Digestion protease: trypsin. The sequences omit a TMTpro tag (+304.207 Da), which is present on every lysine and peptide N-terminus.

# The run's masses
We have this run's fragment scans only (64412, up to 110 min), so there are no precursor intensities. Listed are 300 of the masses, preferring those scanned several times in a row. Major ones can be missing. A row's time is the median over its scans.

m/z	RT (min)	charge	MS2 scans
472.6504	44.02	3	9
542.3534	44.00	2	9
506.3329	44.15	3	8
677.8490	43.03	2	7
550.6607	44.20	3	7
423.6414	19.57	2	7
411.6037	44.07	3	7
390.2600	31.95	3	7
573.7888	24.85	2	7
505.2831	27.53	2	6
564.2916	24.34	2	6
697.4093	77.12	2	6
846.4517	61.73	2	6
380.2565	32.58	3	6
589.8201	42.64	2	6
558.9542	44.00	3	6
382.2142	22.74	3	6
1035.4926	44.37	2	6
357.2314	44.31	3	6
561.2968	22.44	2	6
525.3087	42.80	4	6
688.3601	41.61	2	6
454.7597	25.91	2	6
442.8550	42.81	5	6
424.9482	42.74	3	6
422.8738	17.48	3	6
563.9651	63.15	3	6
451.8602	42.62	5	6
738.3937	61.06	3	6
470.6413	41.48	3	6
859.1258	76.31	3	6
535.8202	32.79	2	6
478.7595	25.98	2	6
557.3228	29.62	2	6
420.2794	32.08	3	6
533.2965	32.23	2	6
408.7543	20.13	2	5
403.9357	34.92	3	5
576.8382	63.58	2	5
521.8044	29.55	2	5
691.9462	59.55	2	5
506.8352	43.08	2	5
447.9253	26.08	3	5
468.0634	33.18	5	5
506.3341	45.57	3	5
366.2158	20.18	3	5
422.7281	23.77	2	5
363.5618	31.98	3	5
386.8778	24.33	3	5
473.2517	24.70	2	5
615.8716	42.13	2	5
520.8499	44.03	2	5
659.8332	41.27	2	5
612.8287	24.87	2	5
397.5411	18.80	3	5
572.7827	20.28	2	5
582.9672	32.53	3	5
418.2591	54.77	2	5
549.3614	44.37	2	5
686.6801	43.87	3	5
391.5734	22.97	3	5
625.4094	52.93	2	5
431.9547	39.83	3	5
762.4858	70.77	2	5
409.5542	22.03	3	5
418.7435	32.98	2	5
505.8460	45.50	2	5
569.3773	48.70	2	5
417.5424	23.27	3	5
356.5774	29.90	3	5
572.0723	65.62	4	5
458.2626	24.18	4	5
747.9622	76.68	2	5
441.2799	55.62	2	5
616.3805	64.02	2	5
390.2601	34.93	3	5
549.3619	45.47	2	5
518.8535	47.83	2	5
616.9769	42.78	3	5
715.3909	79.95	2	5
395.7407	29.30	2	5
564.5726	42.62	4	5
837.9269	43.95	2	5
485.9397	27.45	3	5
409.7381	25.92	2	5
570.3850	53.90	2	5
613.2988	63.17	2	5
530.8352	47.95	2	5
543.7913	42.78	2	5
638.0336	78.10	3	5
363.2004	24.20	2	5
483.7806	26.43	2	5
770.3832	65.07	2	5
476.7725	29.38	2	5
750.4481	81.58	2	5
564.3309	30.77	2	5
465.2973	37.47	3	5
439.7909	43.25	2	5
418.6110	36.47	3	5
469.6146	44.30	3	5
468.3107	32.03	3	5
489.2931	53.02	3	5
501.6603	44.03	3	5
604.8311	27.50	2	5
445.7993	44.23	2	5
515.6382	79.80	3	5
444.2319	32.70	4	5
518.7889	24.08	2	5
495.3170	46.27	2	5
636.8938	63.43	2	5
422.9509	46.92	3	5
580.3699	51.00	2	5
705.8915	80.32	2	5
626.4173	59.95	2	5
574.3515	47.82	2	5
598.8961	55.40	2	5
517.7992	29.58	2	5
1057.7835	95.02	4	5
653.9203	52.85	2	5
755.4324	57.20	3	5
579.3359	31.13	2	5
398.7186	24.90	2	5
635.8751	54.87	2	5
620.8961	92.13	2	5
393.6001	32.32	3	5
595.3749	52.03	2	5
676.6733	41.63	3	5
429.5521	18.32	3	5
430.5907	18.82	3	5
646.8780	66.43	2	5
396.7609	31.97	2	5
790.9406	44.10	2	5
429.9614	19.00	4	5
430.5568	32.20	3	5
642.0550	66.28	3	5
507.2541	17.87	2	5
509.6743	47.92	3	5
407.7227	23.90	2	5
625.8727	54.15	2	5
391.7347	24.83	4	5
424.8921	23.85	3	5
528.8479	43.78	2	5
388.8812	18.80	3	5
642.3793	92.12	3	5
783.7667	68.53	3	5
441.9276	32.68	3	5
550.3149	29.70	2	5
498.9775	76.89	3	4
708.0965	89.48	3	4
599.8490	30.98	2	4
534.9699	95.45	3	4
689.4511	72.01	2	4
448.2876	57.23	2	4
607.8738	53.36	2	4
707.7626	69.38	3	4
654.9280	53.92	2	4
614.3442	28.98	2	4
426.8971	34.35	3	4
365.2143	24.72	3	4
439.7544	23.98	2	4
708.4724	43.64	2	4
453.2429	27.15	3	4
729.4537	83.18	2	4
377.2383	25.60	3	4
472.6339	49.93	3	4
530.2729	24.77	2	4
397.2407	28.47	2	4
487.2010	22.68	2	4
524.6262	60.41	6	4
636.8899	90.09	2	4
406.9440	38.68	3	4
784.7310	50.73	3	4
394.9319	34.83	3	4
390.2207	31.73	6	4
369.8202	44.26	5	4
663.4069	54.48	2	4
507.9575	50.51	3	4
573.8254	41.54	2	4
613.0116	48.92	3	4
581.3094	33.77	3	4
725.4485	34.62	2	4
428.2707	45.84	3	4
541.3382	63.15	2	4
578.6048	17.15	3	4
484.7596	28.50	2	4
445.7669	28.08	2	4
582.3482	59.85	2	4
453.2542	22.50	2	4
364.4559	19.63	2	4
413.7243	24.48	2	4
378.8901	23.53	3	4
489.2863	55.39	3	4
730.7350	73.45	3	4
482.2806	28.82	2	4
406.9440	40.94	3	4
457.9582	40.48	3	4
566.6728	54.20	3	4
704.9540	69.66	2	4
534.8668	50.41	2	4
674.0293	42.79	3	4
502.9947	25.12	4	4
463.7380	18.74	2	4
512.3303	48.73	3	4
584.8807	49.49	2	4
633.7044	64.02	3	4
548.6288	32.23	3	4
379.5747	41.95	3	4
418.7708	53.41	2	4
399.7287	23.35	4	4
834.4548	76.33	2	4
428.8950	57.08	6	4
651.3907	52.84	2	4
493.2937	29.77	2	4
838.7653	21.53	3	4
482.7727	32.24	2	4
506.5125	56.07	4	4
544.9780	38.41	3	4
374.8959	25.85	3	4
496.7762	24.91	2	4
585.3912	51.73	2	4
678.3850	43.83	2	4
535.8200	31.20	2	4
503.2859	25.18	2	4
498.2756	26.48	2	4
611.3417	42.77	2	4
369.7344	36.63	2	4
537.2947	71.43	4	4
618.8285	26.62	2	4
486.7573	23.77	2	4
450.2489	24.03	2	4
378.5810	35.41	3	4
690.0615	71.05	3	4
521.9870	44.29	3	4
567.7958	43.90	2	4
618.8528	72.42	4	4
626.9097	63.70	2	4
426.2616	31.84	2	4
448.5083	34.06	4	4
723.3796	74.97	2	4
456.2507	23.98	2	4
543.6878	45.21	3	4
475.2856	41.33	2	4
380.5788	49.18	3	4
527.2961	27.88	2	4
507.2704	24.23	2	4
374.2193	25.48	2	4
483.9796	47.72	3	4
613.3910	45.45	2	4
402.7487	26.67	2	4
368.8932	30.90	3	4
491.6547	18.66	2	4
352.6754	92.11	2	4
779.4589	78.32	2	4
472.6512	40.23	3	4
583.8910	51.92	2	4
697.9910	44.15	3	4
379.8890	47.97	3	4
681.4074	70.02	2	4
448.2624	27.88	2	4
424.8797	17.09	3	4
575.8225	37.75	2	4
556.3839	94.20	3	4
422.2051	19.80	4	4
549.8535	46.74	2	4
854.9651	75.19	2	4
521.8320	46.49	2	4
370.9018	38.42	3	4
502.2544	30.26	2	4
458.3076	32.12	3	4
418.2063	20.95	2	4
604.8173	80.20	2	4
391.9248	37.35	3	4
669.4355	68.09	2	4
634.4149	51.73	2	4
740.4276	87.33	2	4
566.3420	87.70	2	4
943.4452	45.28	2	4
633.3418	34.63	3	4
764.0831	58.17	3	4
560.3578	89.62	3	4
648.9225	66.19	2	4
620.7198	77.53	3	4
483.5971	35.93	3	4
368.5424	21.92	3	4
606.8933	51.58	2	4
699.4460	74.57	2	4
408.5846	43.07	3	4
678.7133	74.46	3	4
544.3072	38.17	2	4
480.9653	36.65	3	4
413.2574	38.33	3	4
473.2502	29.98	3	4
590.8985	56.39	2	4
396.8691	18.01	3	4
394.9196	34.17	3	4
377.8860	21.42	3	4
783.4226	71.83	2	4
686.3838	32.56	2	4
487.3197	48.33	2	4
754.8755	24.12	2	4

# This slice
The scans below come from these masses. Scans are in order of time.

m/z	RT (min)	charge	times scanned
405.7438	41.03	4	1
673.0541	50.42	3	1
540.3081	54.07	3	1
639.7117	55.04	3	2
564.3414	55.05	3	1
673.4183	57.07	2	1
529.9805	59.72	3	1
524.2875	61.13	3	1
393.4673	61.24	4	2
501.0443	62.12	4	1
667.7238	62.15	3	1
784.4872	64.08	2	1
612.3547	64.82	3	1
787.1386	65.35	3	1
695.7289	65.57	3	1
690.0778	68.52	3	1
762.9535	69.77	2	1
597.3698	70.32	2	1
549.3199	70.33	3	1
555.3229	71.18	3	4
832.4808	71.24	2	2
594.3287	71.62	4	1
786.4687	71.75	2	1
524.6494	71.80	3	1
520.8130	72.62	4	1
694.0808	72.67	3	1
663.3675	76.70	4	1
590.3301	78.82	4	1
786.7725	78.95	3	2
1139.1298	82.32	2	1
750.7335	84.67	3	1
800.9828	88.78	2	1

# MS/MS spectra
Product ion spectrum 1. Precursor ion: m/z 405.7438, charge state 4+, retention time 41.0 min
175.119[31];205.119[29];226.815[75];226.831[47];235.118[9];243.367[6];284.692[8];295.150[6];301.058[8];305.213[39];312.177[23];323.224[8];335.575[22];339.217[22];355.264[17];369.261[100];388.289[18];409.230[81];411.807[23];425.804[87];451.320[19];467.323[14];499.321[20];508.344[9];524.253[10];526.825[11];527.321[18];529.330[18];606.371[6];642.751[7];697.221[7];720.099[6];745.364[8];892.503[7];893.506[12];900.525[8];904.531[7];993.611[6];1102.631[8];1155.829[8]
Top hit: KLM[Oxidation]VDPHR
Match confidence: 0.99
Alternative assignments: none
Explained peaks: y1 +R 175.119 | y2 +H 312.177 | y3 +P 409.230 | y3++ 205.119 | y4 +D 524.253 | y7+++ +LM[Oxidation]V 295.150 | b1++ +K 369.261 | b2++ +L 425.804 | b3++ +M[Oxidation] 499.321 | b5++ +VD 606.371 | internal-PH 235.118 | intact tag 305.213

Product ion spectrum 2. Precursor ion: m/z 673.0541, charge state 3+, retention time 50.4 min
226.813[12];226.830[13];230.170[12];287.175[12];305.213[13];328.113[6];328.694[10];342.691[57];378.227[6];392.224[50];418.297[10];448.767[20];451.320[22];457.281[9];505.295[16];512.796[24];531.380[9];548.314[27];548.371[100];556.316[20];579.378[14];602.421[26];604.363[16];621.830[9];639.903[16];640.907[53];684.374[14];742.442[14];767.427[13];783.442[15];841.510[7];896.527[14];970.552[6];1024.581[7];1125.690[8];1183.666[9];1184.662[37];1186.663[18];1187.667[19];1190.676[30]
Top hit: NHQVLQAM[Oxidation]NLPK
Match confidence: 0.99
Alternative assignments: none
Explained peaks: y1 +K 451.320 | y2 +P 548.371 | b2 +NH 556.316 | b3 +Q 684.374 | b3++ 342.691 | b4 +V 783.442 | b4++ 392.224 | b5 +L 896.527 | b5++ 448.767 | b6 +Q 1024.581 | b6++ 512.796 | b7++ +A 548.314 | b8++ +M[Oxidation] 621.830 | intact tag 305.213

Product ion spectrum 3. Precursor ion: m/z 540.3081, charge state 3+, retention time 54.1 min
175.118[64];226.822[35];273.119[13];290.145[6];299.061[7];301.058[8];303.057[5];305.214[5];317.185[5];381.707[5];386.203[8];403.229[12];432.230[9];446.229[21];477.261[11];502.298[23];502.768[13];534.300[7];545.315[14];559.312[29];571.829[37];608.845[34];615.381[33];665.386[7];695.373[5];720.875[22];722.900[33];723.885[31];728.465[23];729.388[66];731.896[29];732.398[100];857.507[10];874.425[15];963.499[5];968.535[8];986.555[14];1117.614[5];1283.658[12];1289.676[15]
Top hit: GDREEIIVIDR
Match confidence: 0.99
Alternative assignments: none
Explained peaks: y1 +R 175.118 | y2 +D 290.145 | y3 +I 403.229 | y4 +V 502.298 | y5 +I 615.381 | y6 +I 728.465 | y7 +E 857.507 | y8 +E 986.555 | y9++ +R 571.829 | b2 +GD 477.261 | b3++ +R 317.185 | b4++ +E 381.707 | b5++ +E 446.229 | b6++ +I 502.768 | b7 +I 1117.614 | b7++ 559.312 | b8++ +V 608.845 | b9++ +I 665.386 | b10++ +D 722.900 | y2-NH3 273.119 | y3-NH3 386.203 | y8-H2O 968.535 | b5-NH3 874.425 | parent-H2O+++ 534.300 | intact tag 305.214

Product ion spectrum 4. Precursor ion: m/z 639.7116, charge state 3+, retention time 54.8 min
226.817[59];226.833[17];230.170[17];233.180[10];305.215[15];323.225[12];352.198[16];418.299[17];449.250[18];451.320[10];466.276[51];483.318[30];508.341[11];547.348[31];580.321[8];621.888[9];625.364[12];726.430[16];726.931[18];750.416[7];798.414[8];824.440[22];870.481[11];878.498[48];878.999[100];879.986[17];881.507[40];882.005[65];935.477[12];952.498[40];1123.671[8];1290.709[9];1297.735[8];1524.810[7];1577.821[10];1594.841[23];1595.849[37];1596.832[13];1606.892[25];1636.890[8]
Top hit: LKDQPFNPPPR
Match confidence: 0.99
Alternative assignments: none
Explained peaks: y4 466.276 | y5 +N 580.321 | y7 +PF 824.440 | y8 +Q 952.498 | y10++ +KD 750.416 | b1 +L 418.299 | b3++ +KD 483.318 | b4++ +Q 547.348 | b7++ +PFN 726.430 | y3-NH3 352.198 | y4-NH3 449.250 | y8-NH3 935.477 | intact tag 305.215 | b7++ M+1 726.931

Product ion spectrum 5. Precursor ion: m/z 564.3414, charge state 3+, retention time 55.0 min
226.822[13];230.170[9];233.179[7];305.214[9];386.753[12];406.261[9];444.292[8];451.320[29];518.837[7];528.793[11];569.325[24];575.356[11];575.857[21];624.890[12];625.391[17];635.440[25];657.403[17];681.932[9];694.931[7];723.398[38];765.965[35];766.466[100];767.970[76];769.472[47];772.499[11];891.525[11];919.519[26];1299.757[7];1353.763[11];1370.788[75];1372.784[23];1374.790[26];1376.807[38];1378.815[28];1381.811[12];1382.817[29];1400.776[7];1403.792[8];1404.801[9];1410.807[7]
Top hit: TYPGPVHALK
Match confidence: 0.99
Alternative assignments: none
Explained peaks: y1 +K 451.320 | y3 +AL 635.440 | y4 +H 772.499 | y4++ 386.753 | b1 +T 406.261 | b2 +Y 569.325 | b4 +PG 723.398 | b6 +PV 919.519 | b7++ +H 528.793 | a6 891.525 | intact tag 305.214

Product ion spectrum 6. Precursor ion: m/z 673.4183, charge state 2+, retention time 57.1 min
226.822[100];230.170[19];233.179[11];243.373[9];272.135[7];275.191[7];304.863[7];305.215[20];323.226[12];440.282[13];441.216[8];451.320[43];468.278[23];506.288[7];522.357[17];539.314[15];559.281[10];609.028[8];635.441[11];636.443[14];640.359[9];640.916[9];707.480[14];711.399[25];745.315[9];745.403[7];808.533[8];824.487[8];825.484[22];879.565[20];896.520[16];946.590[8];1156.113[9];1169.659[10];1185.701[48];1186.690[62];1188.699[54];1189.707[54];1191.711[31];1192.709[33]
Top hit: YATALAK
Match confidence: 0.90
Alternative assignments: none
Explained peaks: y1 +K 451.320 | y2 +A 522.357 | y3 +L 635.441 | b1 +Y 468.278 | b2 +A 539.314 | b3 +T 640.359 | b4 +A 711.399 | b5 +L 824.487 | a1 440.282 | intact tag 305.215

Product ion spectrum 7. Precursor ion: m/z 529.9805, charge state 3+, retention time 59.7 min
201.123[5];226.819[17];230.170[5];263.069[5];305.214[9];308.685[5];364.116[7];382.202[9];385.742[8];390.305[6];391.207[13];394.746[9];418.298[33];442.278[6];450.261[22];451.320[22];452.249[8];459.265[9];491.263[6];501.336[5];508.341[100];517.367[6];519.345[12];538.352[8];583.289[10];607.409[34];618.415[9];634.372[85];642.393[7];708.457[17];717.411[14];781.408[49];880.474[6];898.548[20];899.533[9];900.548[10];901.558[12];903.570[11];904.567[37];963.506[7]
Top hit: LTDM[Oxidation]VTVGK
Match confidence: 0.99
Alternative assignments: none
Explained peaks: y1 +K 451.320 | y2 +G 508.341 | y3 +V 607.409 | y4 +T 708.457 | b1 +L 418.298 | b2 +T 519.345 | b3 +D 634.372 | b4 +M[Oxidation] 781.408 | b5 +V 880.474 | b2-H2O 501.336 | b4-CH4SO 717.411 | b6-H2O 963.506 | a1 390.305 | internal-VT 201.123 | internal-DM[Oxidation] 263.069 | internal-TDM[Oxidation] 364.116 | intact tag 305.214

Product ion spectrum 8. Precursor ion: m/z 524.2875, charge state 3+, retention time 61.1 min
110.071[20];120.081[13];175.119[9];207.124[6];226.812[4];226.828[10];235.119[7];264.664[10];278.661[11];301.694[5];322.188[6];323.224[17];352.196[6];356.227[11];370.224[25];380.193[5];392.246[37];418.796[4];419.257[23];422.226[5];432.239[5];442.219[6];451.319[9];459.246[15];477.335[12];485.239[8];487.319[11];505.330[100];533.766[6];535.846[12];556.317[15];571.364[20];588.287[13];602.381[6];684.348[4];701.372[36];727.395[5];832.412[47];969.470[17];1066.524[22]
Top hit: SIPHMLEHFR
Match confidence: 0.99
Alternative assignments: none
Explained peaks: y1 +R 175.119 | y2 +F 322.188 | y3 +H 459.246 | y4 +E 588.287 | y5 +L 701.372 | y6 +M 832.412 | y7 +H 969.470 | y7++ 485.239 | y8 +P 1066.524 | y8++ 533.766 | b1 +S 392.246 | b2 +I 505.330 | b3 +P 602.381 | b4++ +H 370.224 | y3-NH3 442.219 | y5-NH3 684.348 | b2-H2O 487.319 | a2 477.335 | internal-PH-CO 207.124 | internal-PH 235.119 | internal-LEH 380.193 | imm. H 110.071 | imm. F 120.081

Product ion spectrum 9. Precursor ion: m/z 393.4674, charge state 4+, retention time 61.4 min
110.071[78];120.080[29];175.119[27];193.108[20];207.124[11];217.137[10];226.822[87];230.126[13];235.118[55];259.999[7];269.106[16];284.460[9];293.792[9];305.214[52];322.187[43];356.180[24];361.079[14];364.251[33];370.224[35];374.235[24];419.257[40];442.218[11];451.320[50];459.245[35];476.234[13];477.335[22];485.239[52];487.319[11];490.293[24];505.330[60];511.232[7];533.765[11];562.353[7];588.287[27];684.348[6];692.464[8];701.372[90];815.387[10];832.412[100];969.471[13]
Same neutral mass as scan 8, in a different charge state and at about the same time. Shared peaks include that scan's y2, y3, y4, y5, y6, y7, y7++ and y8++.
Top hit: SIPHMLEHFR
Match confidence: 0.99
Alternative assignments: none
Explained peaks: y1 +R 175.119 | y2 +F 322.187 | y3 +H 459.245 | y3++ 230.126 | y4 +E 588.287 | y5 +L 701.372 | y6 +M 832.412 | y7 +H 969.471 | y7++ 485.239 | y8++ +P 533.765 | y8+++ 356.180 | b2 +SI 505.330 | b4++ +PH 370.224 | y3-NH3 442.218 | y5-NH3 684.348 | y6-NH3 815.387 | y7-H2O++ 476.234 | b2-H2O 487.319 | a1 364.251 | a2 477.335 | internal-PH-CO 207.124 | internal-PH 235.118 | internal-HM 269.106 | internal-HMLE 511.232 | imm. H 110.071 | imm. F 120.080 | intact tag 305.214

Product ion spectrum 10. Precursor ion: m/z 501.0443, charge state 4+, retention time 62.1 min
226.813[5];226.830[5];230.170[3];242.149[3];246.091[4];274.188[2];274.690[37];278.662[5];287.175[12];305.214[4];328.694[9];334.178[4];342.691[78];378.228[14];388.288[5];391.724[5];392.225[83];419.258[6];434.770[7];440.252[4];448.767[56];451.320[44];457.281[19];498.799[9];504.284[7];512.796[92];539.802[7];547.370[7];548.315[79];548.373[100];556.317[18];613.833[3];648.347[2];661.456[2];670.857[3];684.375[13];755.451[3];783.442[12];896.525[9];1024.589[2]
Compared with scan 2, the neutral mass is about 15.99 Da lighter. The peaks in common include that scan's b4++, b5, b5++, b6, b6++, b7++, y1 and y2. Shifted by that mass, divided by the ion's charge: scan 2's b8++ to 613.833.
Top hit: NHQVLQAMNLPK
Match confidence: 0.99
Alternative assignments: none
Explained peaks: y1 +K 451.320 | y2 +P 548.373 | y2++ 274.690 | y3 +L 661.456 | b1 +N 419.258 | b2 +H 556.317 | b2++ 278.662 | b3 +Q 684.375 | b3++ 342.691 | b4 +V 783.442 | b4++ 392.225 | b5 +L 896.525 | b5++ 448.767 | b6 +Q 1024.589 | b6++ 512.796 | b7++ +A 548.315 | b8++ +M 613.833 | b9++ +N 670.857 | b3-NH3++ 334.178 | b5-NH3++ 440.252 | b6-NH3++ 504.284 | b7-NH3++ 539.802 | a4 755.451 | internal-LQ 242.149 | internal-MN 246.091 | intact tag 305.214

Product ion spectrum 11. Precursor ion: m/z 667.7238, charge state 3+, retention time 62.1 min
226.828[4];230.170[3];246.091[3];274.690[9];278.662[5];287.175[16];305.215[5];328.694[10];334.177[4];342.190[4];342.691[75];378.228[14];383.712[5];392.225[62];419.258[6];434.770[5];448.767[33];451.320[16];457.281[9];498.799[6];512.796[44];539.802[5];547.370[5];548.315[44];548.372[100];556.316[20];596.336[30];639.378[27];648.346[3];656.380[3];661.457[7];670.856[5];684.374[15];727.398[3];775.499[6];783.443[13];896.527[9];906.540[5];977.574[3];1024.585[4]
Same neutral mass as scan 10, in a different charge state and at about the same time. The peaks in common include scan 10's b6, b6++, b7++, b9++, y1, y2, y2++ and y3.
Top hit: NHQVLQAMNLPK
Match confidence: 0.99
Alternative assignments: none
Explained peaks: y1 +K 451.320 | y2 +P 548.372 | y2++ 274.690 | y3 +L 661.457 | y4 +N 775.499 | y5 +M 906.540 | y6 +A 977.574 | b1 +N 419.258 | b2 +H 556.316 | b2++ 278.662 | b3 +Q 684.374 | b3++ 342.691 | b4 +V 783.443 | b4++ 392.225 | b5 +L 896.527 | b5++ 448.767 | b6 +Q 1024.585 | b6++ 512.796 | b7++ +A 548.315 | b9++ +MN 670.856 | b10++ +L 727.398 | b3-NH3++ 334.177 | b4-NH3++ 383.712 | b7-NH3++ 539.802 | a3 656.380 | internal-MN 246.091 | intact tag 305.215

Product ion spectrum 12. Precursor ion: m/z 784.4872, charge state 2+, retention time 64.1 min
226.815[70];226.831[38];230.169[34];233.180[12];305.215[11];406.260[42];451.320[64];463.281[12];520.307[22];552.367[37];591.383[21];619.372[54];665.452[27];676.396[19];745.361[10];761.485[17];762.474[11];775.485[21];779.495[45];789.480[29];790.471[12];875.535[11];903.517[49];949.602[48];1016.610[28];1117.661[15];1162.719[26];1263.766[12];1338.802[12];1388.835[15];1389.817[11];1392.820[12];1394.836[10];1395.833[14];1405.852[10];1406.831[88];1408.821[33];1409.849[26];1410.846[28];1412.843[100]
Top hit: TGGVGLNLTK
Match confidence: 0.99
Alternative assignments: none
Explained peaks: y1 +K 451.320 | y2 +T 552.367 | y3 +L 665.452 | y4 +N 779.495 | y6 +GL 949.602 | y9 +GGV 1162.719 | b1 +T 406.260 | b2 +G 463.281 | b3 +G 520.307 | b4 +V 619.372 | b5 +G 676.396 | b6 +L 789.480 | b7 +N 903.517 | b8 +L 1016.610 | b9 +T 1117.661 | y4-H2O 761.485 | y4-NH3 762.474 | a4 591.383 | parent-H2O++ 775.485 | intact tag 305.215

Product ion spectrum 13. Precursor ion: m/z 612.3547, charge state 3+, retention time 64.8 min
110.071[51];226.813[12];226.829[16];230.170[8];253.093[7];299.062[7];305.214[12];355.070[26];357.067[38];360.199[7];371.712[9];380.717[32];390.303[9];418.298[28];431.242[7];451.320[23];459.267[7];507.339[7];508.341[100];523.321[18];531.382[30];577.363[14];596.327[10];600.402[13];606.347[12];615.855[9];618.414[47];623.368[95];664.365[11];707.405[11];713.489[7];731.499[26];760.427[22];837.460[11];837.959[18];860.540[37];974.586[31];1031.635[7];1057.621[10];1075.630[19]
Top hit: LLSLENTHN[Deamidated]GK
Match confidence: 0.99
Alternative assignments: none
Explained peaks: y1 +K 451.320 | y2 +G 508.341 | y3 +N[Deamidated] 623.368 | y4 +H 760.427 | y4++ 380.717 | y5++ +T 431.242 | b1 +L 418.298 | b2 +L 531.382 | b3 +S 618.414 | b4 +L 731.499 | b5 +E 860.540 | b6 +N 974.586 | b7 +T 1075.630 | b9++ +HN[Deamidated] 664.365 | b3-H2O 600.402 | b4-H2O 713.489 | b7-H2O 1057.621 | a1 390.303 | parent-H2O+++ 606.347 | internal-HN[Deamidated] 253.093 | imm. H 110.071 | intact tag 305.214

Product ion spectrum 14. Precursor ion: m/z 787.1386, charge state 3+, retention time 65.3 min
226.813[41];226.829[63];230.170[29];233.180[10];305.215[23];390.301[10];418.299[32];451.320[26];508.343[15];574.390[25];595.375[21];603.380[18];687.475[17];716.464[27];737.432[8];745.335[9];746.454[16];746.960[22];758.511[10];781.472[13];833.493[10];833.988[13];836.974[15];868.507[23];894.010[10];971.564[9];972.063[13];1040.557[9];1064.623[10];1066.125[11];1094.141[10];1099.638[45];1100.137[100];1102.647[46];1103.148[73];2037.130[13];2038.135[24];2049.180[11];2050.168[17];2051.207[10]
Top hit: LGVIAEKGDSSVSGK
Match confidence: 0.99
Alternative assignments: none
Explained peaks: y1 +K 451.320 | y2 +G 508.343 | y3 +S 595.375 | y5 +SV 781.472 | y6 +S 868.507 | y8 +GD 1040.557 | y11++ +AEK 836.974 | y14++ +GVI 971.564 | b1 +L 418.299 | b3 +GV 574.390 | b4 +I 687.475 | b5 +A 758.511 | b9++ 746.454 | b11++ +SS 833.493 | a1 390.301 | intact tag 305.215 | b9++ M+1 746.960 | b11++ M+1 833.988 | y14++ M+1 972.063

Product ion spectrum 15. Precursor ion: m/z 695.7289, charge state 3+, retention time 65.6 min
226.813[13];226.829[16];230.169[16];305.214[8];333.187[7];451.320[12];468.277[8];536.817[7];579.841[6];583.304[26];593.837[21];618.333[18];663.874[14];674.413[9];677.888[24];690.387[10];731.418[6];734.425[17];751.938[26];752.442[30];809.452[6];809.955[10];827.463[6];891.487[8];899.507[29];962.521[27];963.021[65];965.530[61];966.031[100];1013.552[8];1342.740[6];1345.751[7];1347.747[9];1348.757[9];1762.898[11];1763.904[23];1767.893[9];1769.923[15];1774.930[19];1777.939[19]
Top hit: YDGKNPAIWVASR
Match confidence: 0.99
Alternative assignments: none
Explained peaks: y3 +ASR 333.187 | y5 +WV 618.333 | y6 +I 731.418 | y8 +PA 899.507 | y9 +N 1013.552 | y11++ +GK 751.938 | y12++ +D 809.452 | b1 +Y 468.277 | b2 +D 583.304 | b4++ +GK 536.817 | b5++ +N 593.837 | b7++ +PA 677.888 | b8++ +I 734.425 | b9++ +W 827.463 | intact tag 305.214 | y11++ M+1 752.442 | y12++ M+1 809.955

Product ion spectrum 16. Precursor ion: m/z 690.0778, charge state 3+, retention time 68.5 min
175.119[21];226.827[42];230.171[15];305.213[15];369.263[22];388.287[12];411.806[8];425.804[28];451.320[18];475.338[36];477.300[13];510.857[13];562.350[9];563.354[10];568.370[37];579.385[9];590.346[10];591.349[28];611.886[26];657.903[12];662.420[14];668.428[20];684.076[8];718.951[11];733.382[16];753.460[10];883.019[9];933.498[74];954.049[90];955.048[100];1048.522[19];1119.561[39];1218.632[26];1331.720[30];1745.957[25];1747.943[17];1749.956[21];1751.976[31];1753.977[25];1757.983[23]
Top hit: KLVADSITSQLER
Match confidence: 0.99
Alternative assignments: none
Explained peaks: y1 +R 175.119 | y6 733.382 | y8 +SI 933.498 | y9 +D 1048.522 | y10 +A 1119.561 | y11 +V 1218.632 | y12 +L 1331.720 | b1++ +K 369.263 | b2++ +L 425.804 | b3++ +V 475.338 | b4++ +A 510.857 | b5++ +D 568.370 | b6++ +S 611.886 | b7++ +I 668.428 | b8++ +T 718.951 | b9-H2O++ 753.460 | parent-H2O+++ 684.076 | intact tag 305.213

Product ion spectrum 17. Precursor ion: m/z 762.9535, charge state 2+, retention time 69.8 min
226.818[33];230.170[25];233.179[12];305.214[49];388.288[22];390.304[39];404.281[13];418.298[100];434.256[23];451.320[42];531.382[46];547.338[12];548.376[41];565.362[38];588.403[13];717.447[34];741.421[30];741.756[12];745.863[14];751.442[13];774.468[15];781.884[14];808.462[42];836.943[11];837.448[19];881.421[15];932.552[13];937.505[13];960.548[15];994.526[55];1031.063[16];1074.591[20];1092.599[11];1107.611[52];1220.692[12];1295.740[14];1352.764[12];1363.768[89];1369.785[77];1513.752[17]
Top hit: IIGEGWNK
Match confidence: 0.99
Alternative assignments: none
Explained peaks: y1 +K 451.320 | y2 +N 565.362 | y3 +W 751.442 | y4 +G 808.462 | y5 +E 937.505 | y6 +G 994.526 | y7 +I 1107.611 | b1 +I 418.298 | b2 +I 531.382 | b3 +G 588.403 | b4 +E 717.447 | b5 +G 774.468 | b6 +W 960.548 | b7 +N 1074.591 | a1 390.304 | a6 932.552 | intact tag 305.214

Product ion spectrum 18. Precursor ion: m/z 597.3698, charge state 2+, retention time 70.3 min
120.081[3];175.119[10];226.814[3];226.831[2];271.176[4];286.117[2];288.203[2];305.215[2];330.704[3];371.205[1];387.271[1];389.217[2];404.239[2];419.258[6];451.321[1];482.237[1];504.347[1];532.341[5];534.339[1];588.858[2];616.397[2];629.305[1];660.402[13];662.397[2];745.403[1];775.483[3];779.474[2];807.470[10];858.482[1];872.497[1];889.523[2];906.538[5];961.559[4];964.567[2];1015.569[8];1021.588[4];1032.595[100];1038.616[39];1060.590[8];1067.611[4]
Top hit: NIQFVLR
Match confidence: 0.99
Alternative assignments: none
Explained peaks: y1 +R 175.119 | y2 +L 288.203 | y3 +V 387.271 | y4 +F 534.339 | y5 +Q 662.397 | y6 +I 775.483 | b1 +N 419.258 | b2 +I 532.341 | b3 +Q 660.402 | b4 +F 807.470 | b5 +V 906.538 | y2-NH3 271.176 | a2 504.347 | a4 779.474 | parent-NH3++ 588.858 | internal-IQF 389.217 | imm. F 120.081 | intact tag 305.215

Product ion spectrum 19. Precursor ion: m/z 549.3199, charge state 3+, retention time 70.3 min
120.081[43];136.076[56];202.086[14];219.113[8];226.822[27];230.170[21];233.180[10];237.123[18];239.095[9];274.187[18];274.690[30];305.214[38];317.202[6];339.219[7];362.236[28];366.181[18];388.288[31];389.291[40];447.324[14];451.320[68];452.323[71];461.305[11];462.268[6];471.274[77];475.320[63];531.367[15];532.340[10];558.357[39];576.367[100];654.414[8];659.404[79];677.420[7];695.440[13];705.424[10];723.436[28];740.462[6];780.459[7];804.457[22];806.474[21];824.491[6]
Top hit: not identified

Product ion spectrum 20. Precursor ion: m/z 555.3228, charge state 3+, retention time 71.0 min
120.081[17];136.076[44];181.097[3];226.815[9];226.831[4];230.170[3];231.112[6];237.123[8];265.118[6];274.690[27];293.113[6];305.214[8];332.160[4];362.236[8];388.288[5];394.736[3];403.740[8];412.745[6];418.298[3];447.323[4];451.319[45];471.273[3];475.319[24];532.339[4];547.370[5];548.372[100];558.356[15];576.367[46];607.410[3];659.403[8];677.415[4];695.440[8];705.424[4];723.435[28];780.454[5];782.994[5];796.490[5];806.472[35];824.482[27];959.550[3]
Top hit: GLTFTYEPK
Match confidence: 0.99
Alternative assignments: none
Explained peaks: y1 +K 451.319 | y2 +P 548.372 | y2++ 274.690 | y3 +E 677.415 | b1 +G 362.236 | b2 +L 475.319 | b3 +T 576.367 | b4 +F 723.435 | b5 +T 824.482 | y3-H2O 659.403 | b3-H2O 558.356 | b4-H2O 705.424 | b5-H2O 806.472 | a2 447.323 | a4 695.440 | a5 796.490 | internal-TY-CO 237.123 | internal-TY 265.118 | internal-YE 293.113 | imm. F 120.081 | imm. Y 136.076 | intact tag 305.214

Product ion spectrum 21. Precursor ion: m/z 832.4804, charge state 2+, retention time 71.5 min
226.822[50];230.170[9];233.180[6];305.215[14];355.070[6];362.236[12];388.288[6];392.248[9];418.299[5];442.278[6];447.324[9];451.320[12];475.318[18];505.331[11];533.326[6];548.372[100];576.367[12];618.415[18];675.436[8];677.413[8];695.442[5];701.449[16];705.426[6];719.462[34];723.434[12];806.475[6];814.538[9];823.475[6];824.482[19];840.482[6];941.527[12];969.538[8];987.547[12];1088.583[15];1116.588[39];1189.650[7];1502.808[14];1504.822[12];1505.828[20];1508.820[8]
The same neutral mass as scan 20, in a different charge state and at about the same time. The peaks in common include that scan's b1, b2, b3, b4, b5, y1, y2 and y3.
Top hit: GLTFTYEPK
Match confidence: 0.99
Alternative assignments: none
Explained peaks: y1 +K 451.320 | y2 +P 548.372 | y3 +E 677.413 | y4 +Y 840.482 | y5 +T 941.527 | y6 +F 1088.583 | y7 +T 1189.650 | b1 +G 362.236 | b2 +L 475.318 | b3 +T 576.367 | b4 +F 723.434 | b5 +T 824.482 | b6 +Y 987.547 | b7 +E 1116.588 | b4-H2O 705.426 | b5-H2O 806.475 | b6-H2O 969.538 | a2 447.324 | a4 695.442 | parent-H2O++ 823.475 | intact tag 305.215

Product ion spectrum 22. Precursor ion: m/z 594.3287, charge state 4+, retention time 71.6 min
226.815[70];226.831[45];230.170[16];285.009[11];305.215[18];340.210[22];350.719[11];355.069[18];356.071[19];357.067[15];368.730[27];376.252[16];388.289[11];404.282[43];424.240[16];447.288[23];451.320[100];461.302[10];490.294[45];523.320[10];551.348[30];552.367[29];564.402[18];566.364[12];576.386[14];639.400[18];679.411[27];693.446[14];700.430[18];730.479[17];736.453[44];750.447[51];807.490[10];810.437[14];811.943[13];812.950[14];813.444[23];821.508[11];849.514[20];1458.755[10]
Top hit: VFQAVQNTDLM[Oxidation]APSTK
Match confidence: 0.90
Alternative assignments: VFQAVQNTDLMSPSTK [0.10]
Explained peaks, taking the likeliest candidate: y1 +K 451.320 | y2 +T 552.367 | y3 +S 639.400 | y4 +P 736.453 | y4++ 368.730 | y5 +A 807.490 | b1 +V 404.282 | b2 +F 551.348 | b3 +Q 679.411 | b4 +A 750.447 | b5 +V 849.514 | intact tag 305.215

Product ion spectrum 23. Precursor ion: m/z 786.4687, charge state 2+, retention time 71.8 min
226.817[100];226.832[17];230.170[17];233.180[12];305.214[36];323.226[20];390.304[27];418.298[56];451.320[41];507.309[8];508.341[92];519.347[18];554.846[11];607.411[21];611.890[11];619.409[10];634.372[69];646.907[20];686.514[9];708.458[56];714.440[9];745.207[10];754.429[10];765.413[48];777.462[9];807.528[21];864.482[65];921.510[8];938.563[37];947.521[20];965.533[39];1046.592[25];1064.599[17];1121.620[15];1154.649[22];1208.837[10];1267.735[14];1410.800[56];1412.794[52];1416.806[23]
Against scan 7, this peptide measures about 16.00 Da lighter. Recurring here: scan 7's b1, b2, b3, y1, y2, y3 and y4. Shifted by that mass: scan 7's b4 to 765.413, b5 to 864.482.
Top hit: LTDMVTVGK
Match confidence: 0.99
Alternative assignments: none
Explained peaks: y1 +K 451.320 | y2 +G 508.341 | y3 +V 607.411 | y4 +T 708.458 | y5 +V 807.528 | y6 +M 938.563 | y8 +TD 1154.649 | b1 +L 418.298 | b2 +T 519.347 | b3 +D 634.372 | b4 +M 765.413 | b5 +V 864.482 | b6 +T 965.533 | b7 +V 1064.599 | b8 +G 1121.620 | b6-H2O 947.521 | b7-H2O 1046.592 | a1 390.304 | parent-H2O++ 777.462 | intact tag 305.214

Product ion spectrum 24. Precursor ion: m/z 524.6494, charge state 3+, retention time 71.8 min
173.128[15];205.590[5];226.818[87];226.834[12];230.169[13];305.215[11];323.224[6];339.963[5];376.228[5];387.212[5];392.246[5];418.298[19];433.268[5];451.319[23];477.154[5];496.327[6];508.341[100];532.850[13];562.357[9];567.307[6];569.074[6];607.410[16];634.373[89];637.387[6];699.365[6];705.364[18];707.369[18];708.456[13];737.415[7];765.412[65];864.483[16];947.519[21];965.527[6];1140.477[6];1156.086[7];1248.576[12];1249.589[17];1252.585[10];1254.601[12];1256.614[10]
The same neutral mass as scan 23, in a different charge state and at about the same time. Recurring here: scan 23's b3, b4, b5, b6, y1, y2, y3 and y4.
Top hit: LTDMVTVGK
Match confidence: 0.99
Alternative assignments: none
Explained peaks: y1 +K 451.319 | y2 +G 508.341 | y3 +V 607.410 | y4 +T 708.456 | b1 +L 418.298 | b3 +TD 634.373 | b4 +M 765.412 | b5 +V 864.483 | b6 +T 965.527 | b6-H2O 947.519 | a4 737.415 | intact tag 305.215

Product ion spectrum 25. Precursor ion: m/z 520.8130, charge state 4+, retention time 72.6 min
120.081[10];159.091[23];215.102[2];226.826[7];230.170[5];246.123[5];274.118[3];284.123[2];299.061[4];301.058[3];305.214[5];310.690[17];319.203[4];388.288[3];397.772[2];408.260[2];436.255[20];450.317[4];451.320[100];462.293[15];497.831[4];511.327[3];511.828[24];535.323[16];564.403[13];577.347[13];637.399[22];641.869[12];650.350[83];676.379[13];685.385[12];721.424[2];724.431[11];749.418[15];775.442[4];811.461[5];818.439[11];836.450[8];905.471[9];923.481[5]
Top hit: GKEVMESFIK
Match confidence: 0.99
Alternative assignments: none
Explained peaks: y1 +K 451.320 | y2 +I 564.403 | b2++ +GK 397.772 | b3++ +E 462.293 | b4++ +V 511.828 | b5++ +M 577.347 | b6++ +E 641.869 | b7++ +S 685.385 | b7-H2O++ 676.379 | imm. F 120.081 | intact tag 305.214
Apparently also in the isolation window: MVDVSSWK/3 at m/z 520.63, with b2 535.323 | y2 637.399 | b3 650.350 | y3 724.431 | b4 749.418 | y4 811.461 | b5 836.450 | b6 923.481

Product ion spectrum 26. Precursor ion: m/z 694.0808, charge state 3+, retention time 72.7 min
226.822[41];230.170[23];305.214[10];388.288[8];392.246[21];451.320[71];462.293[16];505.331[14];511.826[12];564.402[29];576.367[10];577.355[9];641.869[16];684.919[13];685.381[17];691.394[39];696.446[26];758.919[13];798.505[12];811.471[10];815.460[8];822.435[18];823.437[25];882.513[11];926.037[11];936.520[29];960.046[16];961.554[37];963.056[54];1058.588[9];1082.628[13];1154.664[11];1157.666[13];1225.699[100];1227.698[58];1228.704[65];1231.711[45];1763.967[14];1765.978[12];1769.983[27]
The same neutral mass as scan 25, in a different charge state and at about the same time. Shared peaks include that scan's b3++, b4++, b5++, b6++, b7++, y1 and y2.
Top hit: GKEVMESFIK
Match confidence: 0.99
Alternative assignments: none
Explained peaks: y1 +K 451.320 | y2 +I 564.402 | y4 +SF 798.505 | y6 +ME 1058.588 | y7 +V 1157.666 | b3++ +GKE 462.293 | b4++ +V 511.826 | b5++ +M 577.355 | b6++ +E 641.869 | b7++ +S 685.381 | b8++ +F 758.919 | b9++ +I 815.460 | intact tag 305.214

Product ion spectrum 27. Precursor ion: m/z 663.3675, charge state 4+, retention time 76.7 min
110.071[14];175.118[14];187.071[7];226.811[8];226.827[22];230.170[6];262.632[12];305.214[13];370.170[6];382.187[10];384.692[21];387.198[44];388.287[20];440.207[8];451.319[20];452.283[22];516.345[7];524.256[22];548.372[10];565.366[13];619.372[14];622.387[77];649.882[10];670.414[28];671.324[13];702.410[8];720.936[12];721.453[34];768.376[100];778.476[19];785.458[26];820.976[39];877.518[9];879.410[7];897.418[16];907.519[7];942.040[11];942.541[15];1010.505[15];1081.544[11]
Top hit: FLGVGEKTEALEPFHPDR
Match confidence: 0.99
Alternative assignments: none
Explained peaks: y1 +R 175.118 | y3 +PD 387.198 | y4 +H 524.256 | y4++ 262.632 | y5 +F 671.324 | y6 +P 768.376 | y6++ 384.692 | y7 +E 897.418 | y8 +L 1010.505 | y9 +A 1081.544 | b1 +F 452.283 | b2 +L 565.366 | b3 +G 622.387 | b4 +V 721.453 | b5 +G 778.476 | b6 +E 907.519 | b7++ +K 670.414 | b8++ +T 720.936 | b9++ +E 785.458 | b10++ +A 820.976 | b11++ +L 877.518 | b12++ +E 942.040 | y3-NH3 370.170 | y7-H2O 879.410 | y7-H2O++ 440.207 | internal-GE 187.071 | internal-PFH 382.187 | internal-GEK 619.372 | imm. H 110.071 | intact tag 305.214 | b12++ M+1 942.541

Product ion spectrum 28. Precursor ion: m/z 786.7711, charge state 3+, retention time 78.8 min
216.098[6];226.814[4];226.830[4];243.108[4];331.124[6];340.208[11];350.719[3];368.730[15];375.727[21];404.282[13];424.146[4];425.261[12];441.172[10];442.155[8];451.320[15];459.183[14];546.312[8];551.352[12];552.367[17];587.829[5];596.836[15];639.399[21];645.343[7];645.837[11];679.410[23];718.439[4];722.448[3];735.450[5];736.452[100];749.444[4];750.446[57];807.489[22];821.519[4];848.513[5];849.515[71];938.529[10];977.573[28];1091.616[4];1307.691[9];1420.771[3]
Relative to scan 22, this peptide measures about 15.99 Da lighter. Shared peaks include that scan's b4, b5, y1, y2, y3, y4, y4++ and y5.
Top hit: VFQAVQNTDLMAPSTK
Match confidence: 0.99
Alternative assignments: none
Explained peaks: y1 +K 451.320 | y2 +T 552.367 | y3 +S 639.399 | y4 +P 736.452 | y4++ 368.730 | y5 +A 807.489 | y6 +M 938.529 | b1 +V 404.282 | b2 +F 551.352 | b3 +Q 679.410 | b4 +A 750.446 | b5 +V 849.515 | b6 +Q 977.573 | b7 +N 1091.616 | b9 +TD 1307.691 | b10 +L 1420.771 | y4-H2O 718.439 | a4 722.448 | a5 821.519 | internal-NT 216.098 | internal-QN 243.108 | internal-NTD 331.124 | internal-QNTD 459.183

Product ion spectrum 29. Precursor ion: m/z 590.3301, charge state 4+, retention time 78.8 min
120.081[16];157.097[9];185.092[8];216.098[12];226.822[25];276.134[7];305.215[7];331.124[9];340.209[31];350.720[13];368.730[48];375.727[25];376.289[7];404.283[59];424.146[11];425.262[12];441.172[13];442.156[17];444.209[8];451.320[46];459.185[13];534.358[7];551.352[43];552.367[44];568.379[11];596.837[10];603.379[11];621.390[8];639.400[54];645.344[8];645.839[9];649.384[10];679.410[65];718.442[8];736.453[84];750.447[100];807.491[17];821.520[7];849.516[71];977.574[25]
The same neutral mass as scan 28, in a different charge state and at about the same time. Shared peaks include that scan's b5, b6, y1, y2, y3, y4, y4++ and y5.
Top hit: VFQAVQNTDLMAPSTK
Match confidence: 0.99
Alternative assignments: none
Explained peaks: y1 +K 451.320 | y2 +T 552.367 | y3 +S 639.400 | y4 +P 736.453 | y4++ 368.730 | y5 +A 807.491 | b1 +V 404.283 | b2 +F 551.352 | b3 +Q 679.410 | b4 +A 750.447 | b5 +V 849.516 | b6 +Q 977.574 | y2-H2O 534.358 | y3-H2O 621.390 | y4-H2O 718.442 | a1 376.289 | a5 821.520 | internal-PS-CO 157.097 | internal-PS 185.092 | internal-NT 216.098 | internal-FQ 276.134 | internal-NTD 331.124 | internal-NTDL 444.209 | internal-QNTD 459.185 | imm. F 120.081 | intact tag 305.215

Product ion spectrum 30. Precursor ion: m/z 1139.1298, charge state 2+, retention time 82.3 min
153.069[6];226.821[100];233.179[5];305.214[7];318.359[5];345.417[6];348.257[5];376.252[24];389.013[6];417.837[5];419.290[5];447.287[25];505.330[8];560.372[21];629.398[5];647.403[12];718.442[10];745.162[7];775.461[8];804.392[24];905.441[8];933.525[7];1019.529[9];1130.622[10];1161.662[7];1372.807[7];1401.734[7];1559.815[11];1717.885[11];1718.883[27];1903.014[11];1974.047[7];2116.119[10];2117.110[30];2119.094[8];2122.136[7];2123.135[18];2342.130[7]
Top hit: AAISAGTGINVLTPFQGAER
Match confidence: 0.99
Alternative assignments: none
Explained peaks: y7 804.392 | y8 +T 905.441 | y13 1401.734 | y15 +GT 1559.815 | y17 +SA 1717.885 | b1 +A 376.252 | b2 +A 447.287 | b3 +I 560.372 | b4 +S 647.403 | b5 +A 718.442 | b6 +G 775.461 | b8 +TG 933.525 | b12 1372.807 | b4-H2O 629.398 | a1 348.257 | a2 419.290 | parent-NH3++ 1130.622 | intact tag 305.214

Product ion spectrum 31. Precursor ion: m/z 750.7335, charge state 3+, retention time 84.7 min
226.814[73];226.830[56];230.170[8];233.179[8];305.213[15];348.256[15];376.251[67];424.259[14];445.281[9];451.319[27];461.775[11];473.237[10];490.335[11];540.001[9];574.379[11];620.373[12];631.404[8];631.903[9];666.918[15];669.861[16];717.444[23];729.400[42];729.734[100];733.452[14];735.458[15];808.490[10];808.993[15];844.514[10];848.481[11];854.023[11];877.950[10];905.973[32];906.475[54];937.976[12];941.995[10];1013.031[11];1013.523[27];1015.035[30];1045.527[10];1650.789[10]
Top hit: APFLDM[Oxidation]AFDEWRK
Match confidence: 0.99
Alternative assignments: none
Explained peaks: y1 +K 451.319 | y4++ +EWR 461.775 | y12++ 937.976 | b1 +A 376.251 | b3 +PF 620.373 | b4 +L 733.452 | b5 +D 848.481 | y12-CH4SO++ 905.973 | a1 348.256 | parent-CH4SO+++ 729.400 | intact tag 305.213 | parent-CH4SO+++ M+1 729.734 | y12-CH4SO++ M+1 906.475

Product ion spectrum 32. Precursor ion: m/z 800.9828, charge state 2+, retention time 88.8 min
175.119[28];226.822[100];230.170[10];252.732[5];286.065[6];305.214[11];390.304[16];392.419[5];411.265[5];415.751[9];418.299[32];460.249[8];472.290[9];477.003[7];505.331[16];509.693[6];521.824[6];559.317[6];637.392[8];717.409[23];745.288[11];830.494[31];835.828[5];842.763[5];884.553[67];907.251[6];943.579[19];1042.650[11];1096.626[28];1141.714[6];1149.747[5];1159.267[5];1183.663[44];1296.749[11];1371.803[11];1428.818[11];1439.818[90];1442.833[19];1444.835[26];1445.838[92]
Top hit: LSPDLLVVLGDR
Match confidence: 0.99
Alternative assignments: none
Explained peaks: y1 +R 175.119 | y4 +LGD 460.249 | y5 +V 559.317 | y8 +LLV 884.553 | y10 +PD 1096.626 | y11 +S 1183.663 | b1 +L 418.299 | b2 +S 505.331 | b4 +PD 717.409 | b5 +L 830.494 | b6 +L 943.579 | b7 +V 1042.650 | b8 +V 1141.714 | a1 390.304 | internal-PDLLVV 637.392 | intact tag 305.214

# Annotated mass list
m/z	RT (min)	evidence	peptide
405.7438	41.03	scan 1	KLM[Oxidation]VDPHR
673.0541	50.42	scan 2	NHQVLQAM[Oxidation]NLPK
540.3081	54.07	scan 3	GDREEIIVIDR
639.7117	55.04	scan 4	LKDQPFNPPPR
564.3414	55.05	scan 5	TYPGPVHALK
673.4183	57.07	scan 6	YATALAK
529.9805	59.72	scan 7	LTDM[Oxidation]VTVGK
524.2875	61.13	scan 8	SIPHMLEHFR
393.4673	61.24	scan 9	SIPHMLEHFR
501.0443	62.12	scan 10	NHQVLQAMNLPK
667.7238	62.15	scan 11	NHQVLQAMNLPK
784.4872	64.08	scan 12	TGGVGLNLTK
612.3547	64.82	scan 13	LLSLENTHN[Deamidated]GK
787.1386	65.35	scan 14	LGVIAEKGDSSVSGK
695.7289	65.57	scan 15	YDGKNPAIWVASR
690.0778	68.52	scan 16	KLVADSITSQLER
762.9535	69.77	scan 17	IIGEGWNK
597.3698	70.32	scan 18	NIQFVLR
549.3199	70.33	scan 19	unknown
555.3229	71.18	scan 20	GLTFTYEPK
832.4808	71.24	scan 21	GLTFTYEPK
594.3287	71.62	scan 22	VFQAVQNTDLM[Oxidation]APSTK
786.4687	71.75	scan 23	LTDMVTVGK
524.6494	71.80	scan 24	LTDMVTVGK
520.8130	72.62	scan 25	GKEVMESFIK
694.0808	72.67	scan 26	GKEVMESFIK
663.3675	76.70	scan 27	FLGVGEKTEALEPFHPDR
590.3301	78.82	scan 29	VFQAVQNTDLMAPSTK
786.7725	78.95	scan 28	VFQAVQNTDLMAPSTK
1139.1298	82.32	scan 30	AAISAGTGINVLTPFQGAER
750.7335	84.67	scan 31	APFLDM[Oxidation]AFDEWRK
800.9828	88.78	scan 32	LSPDLLVVLGDR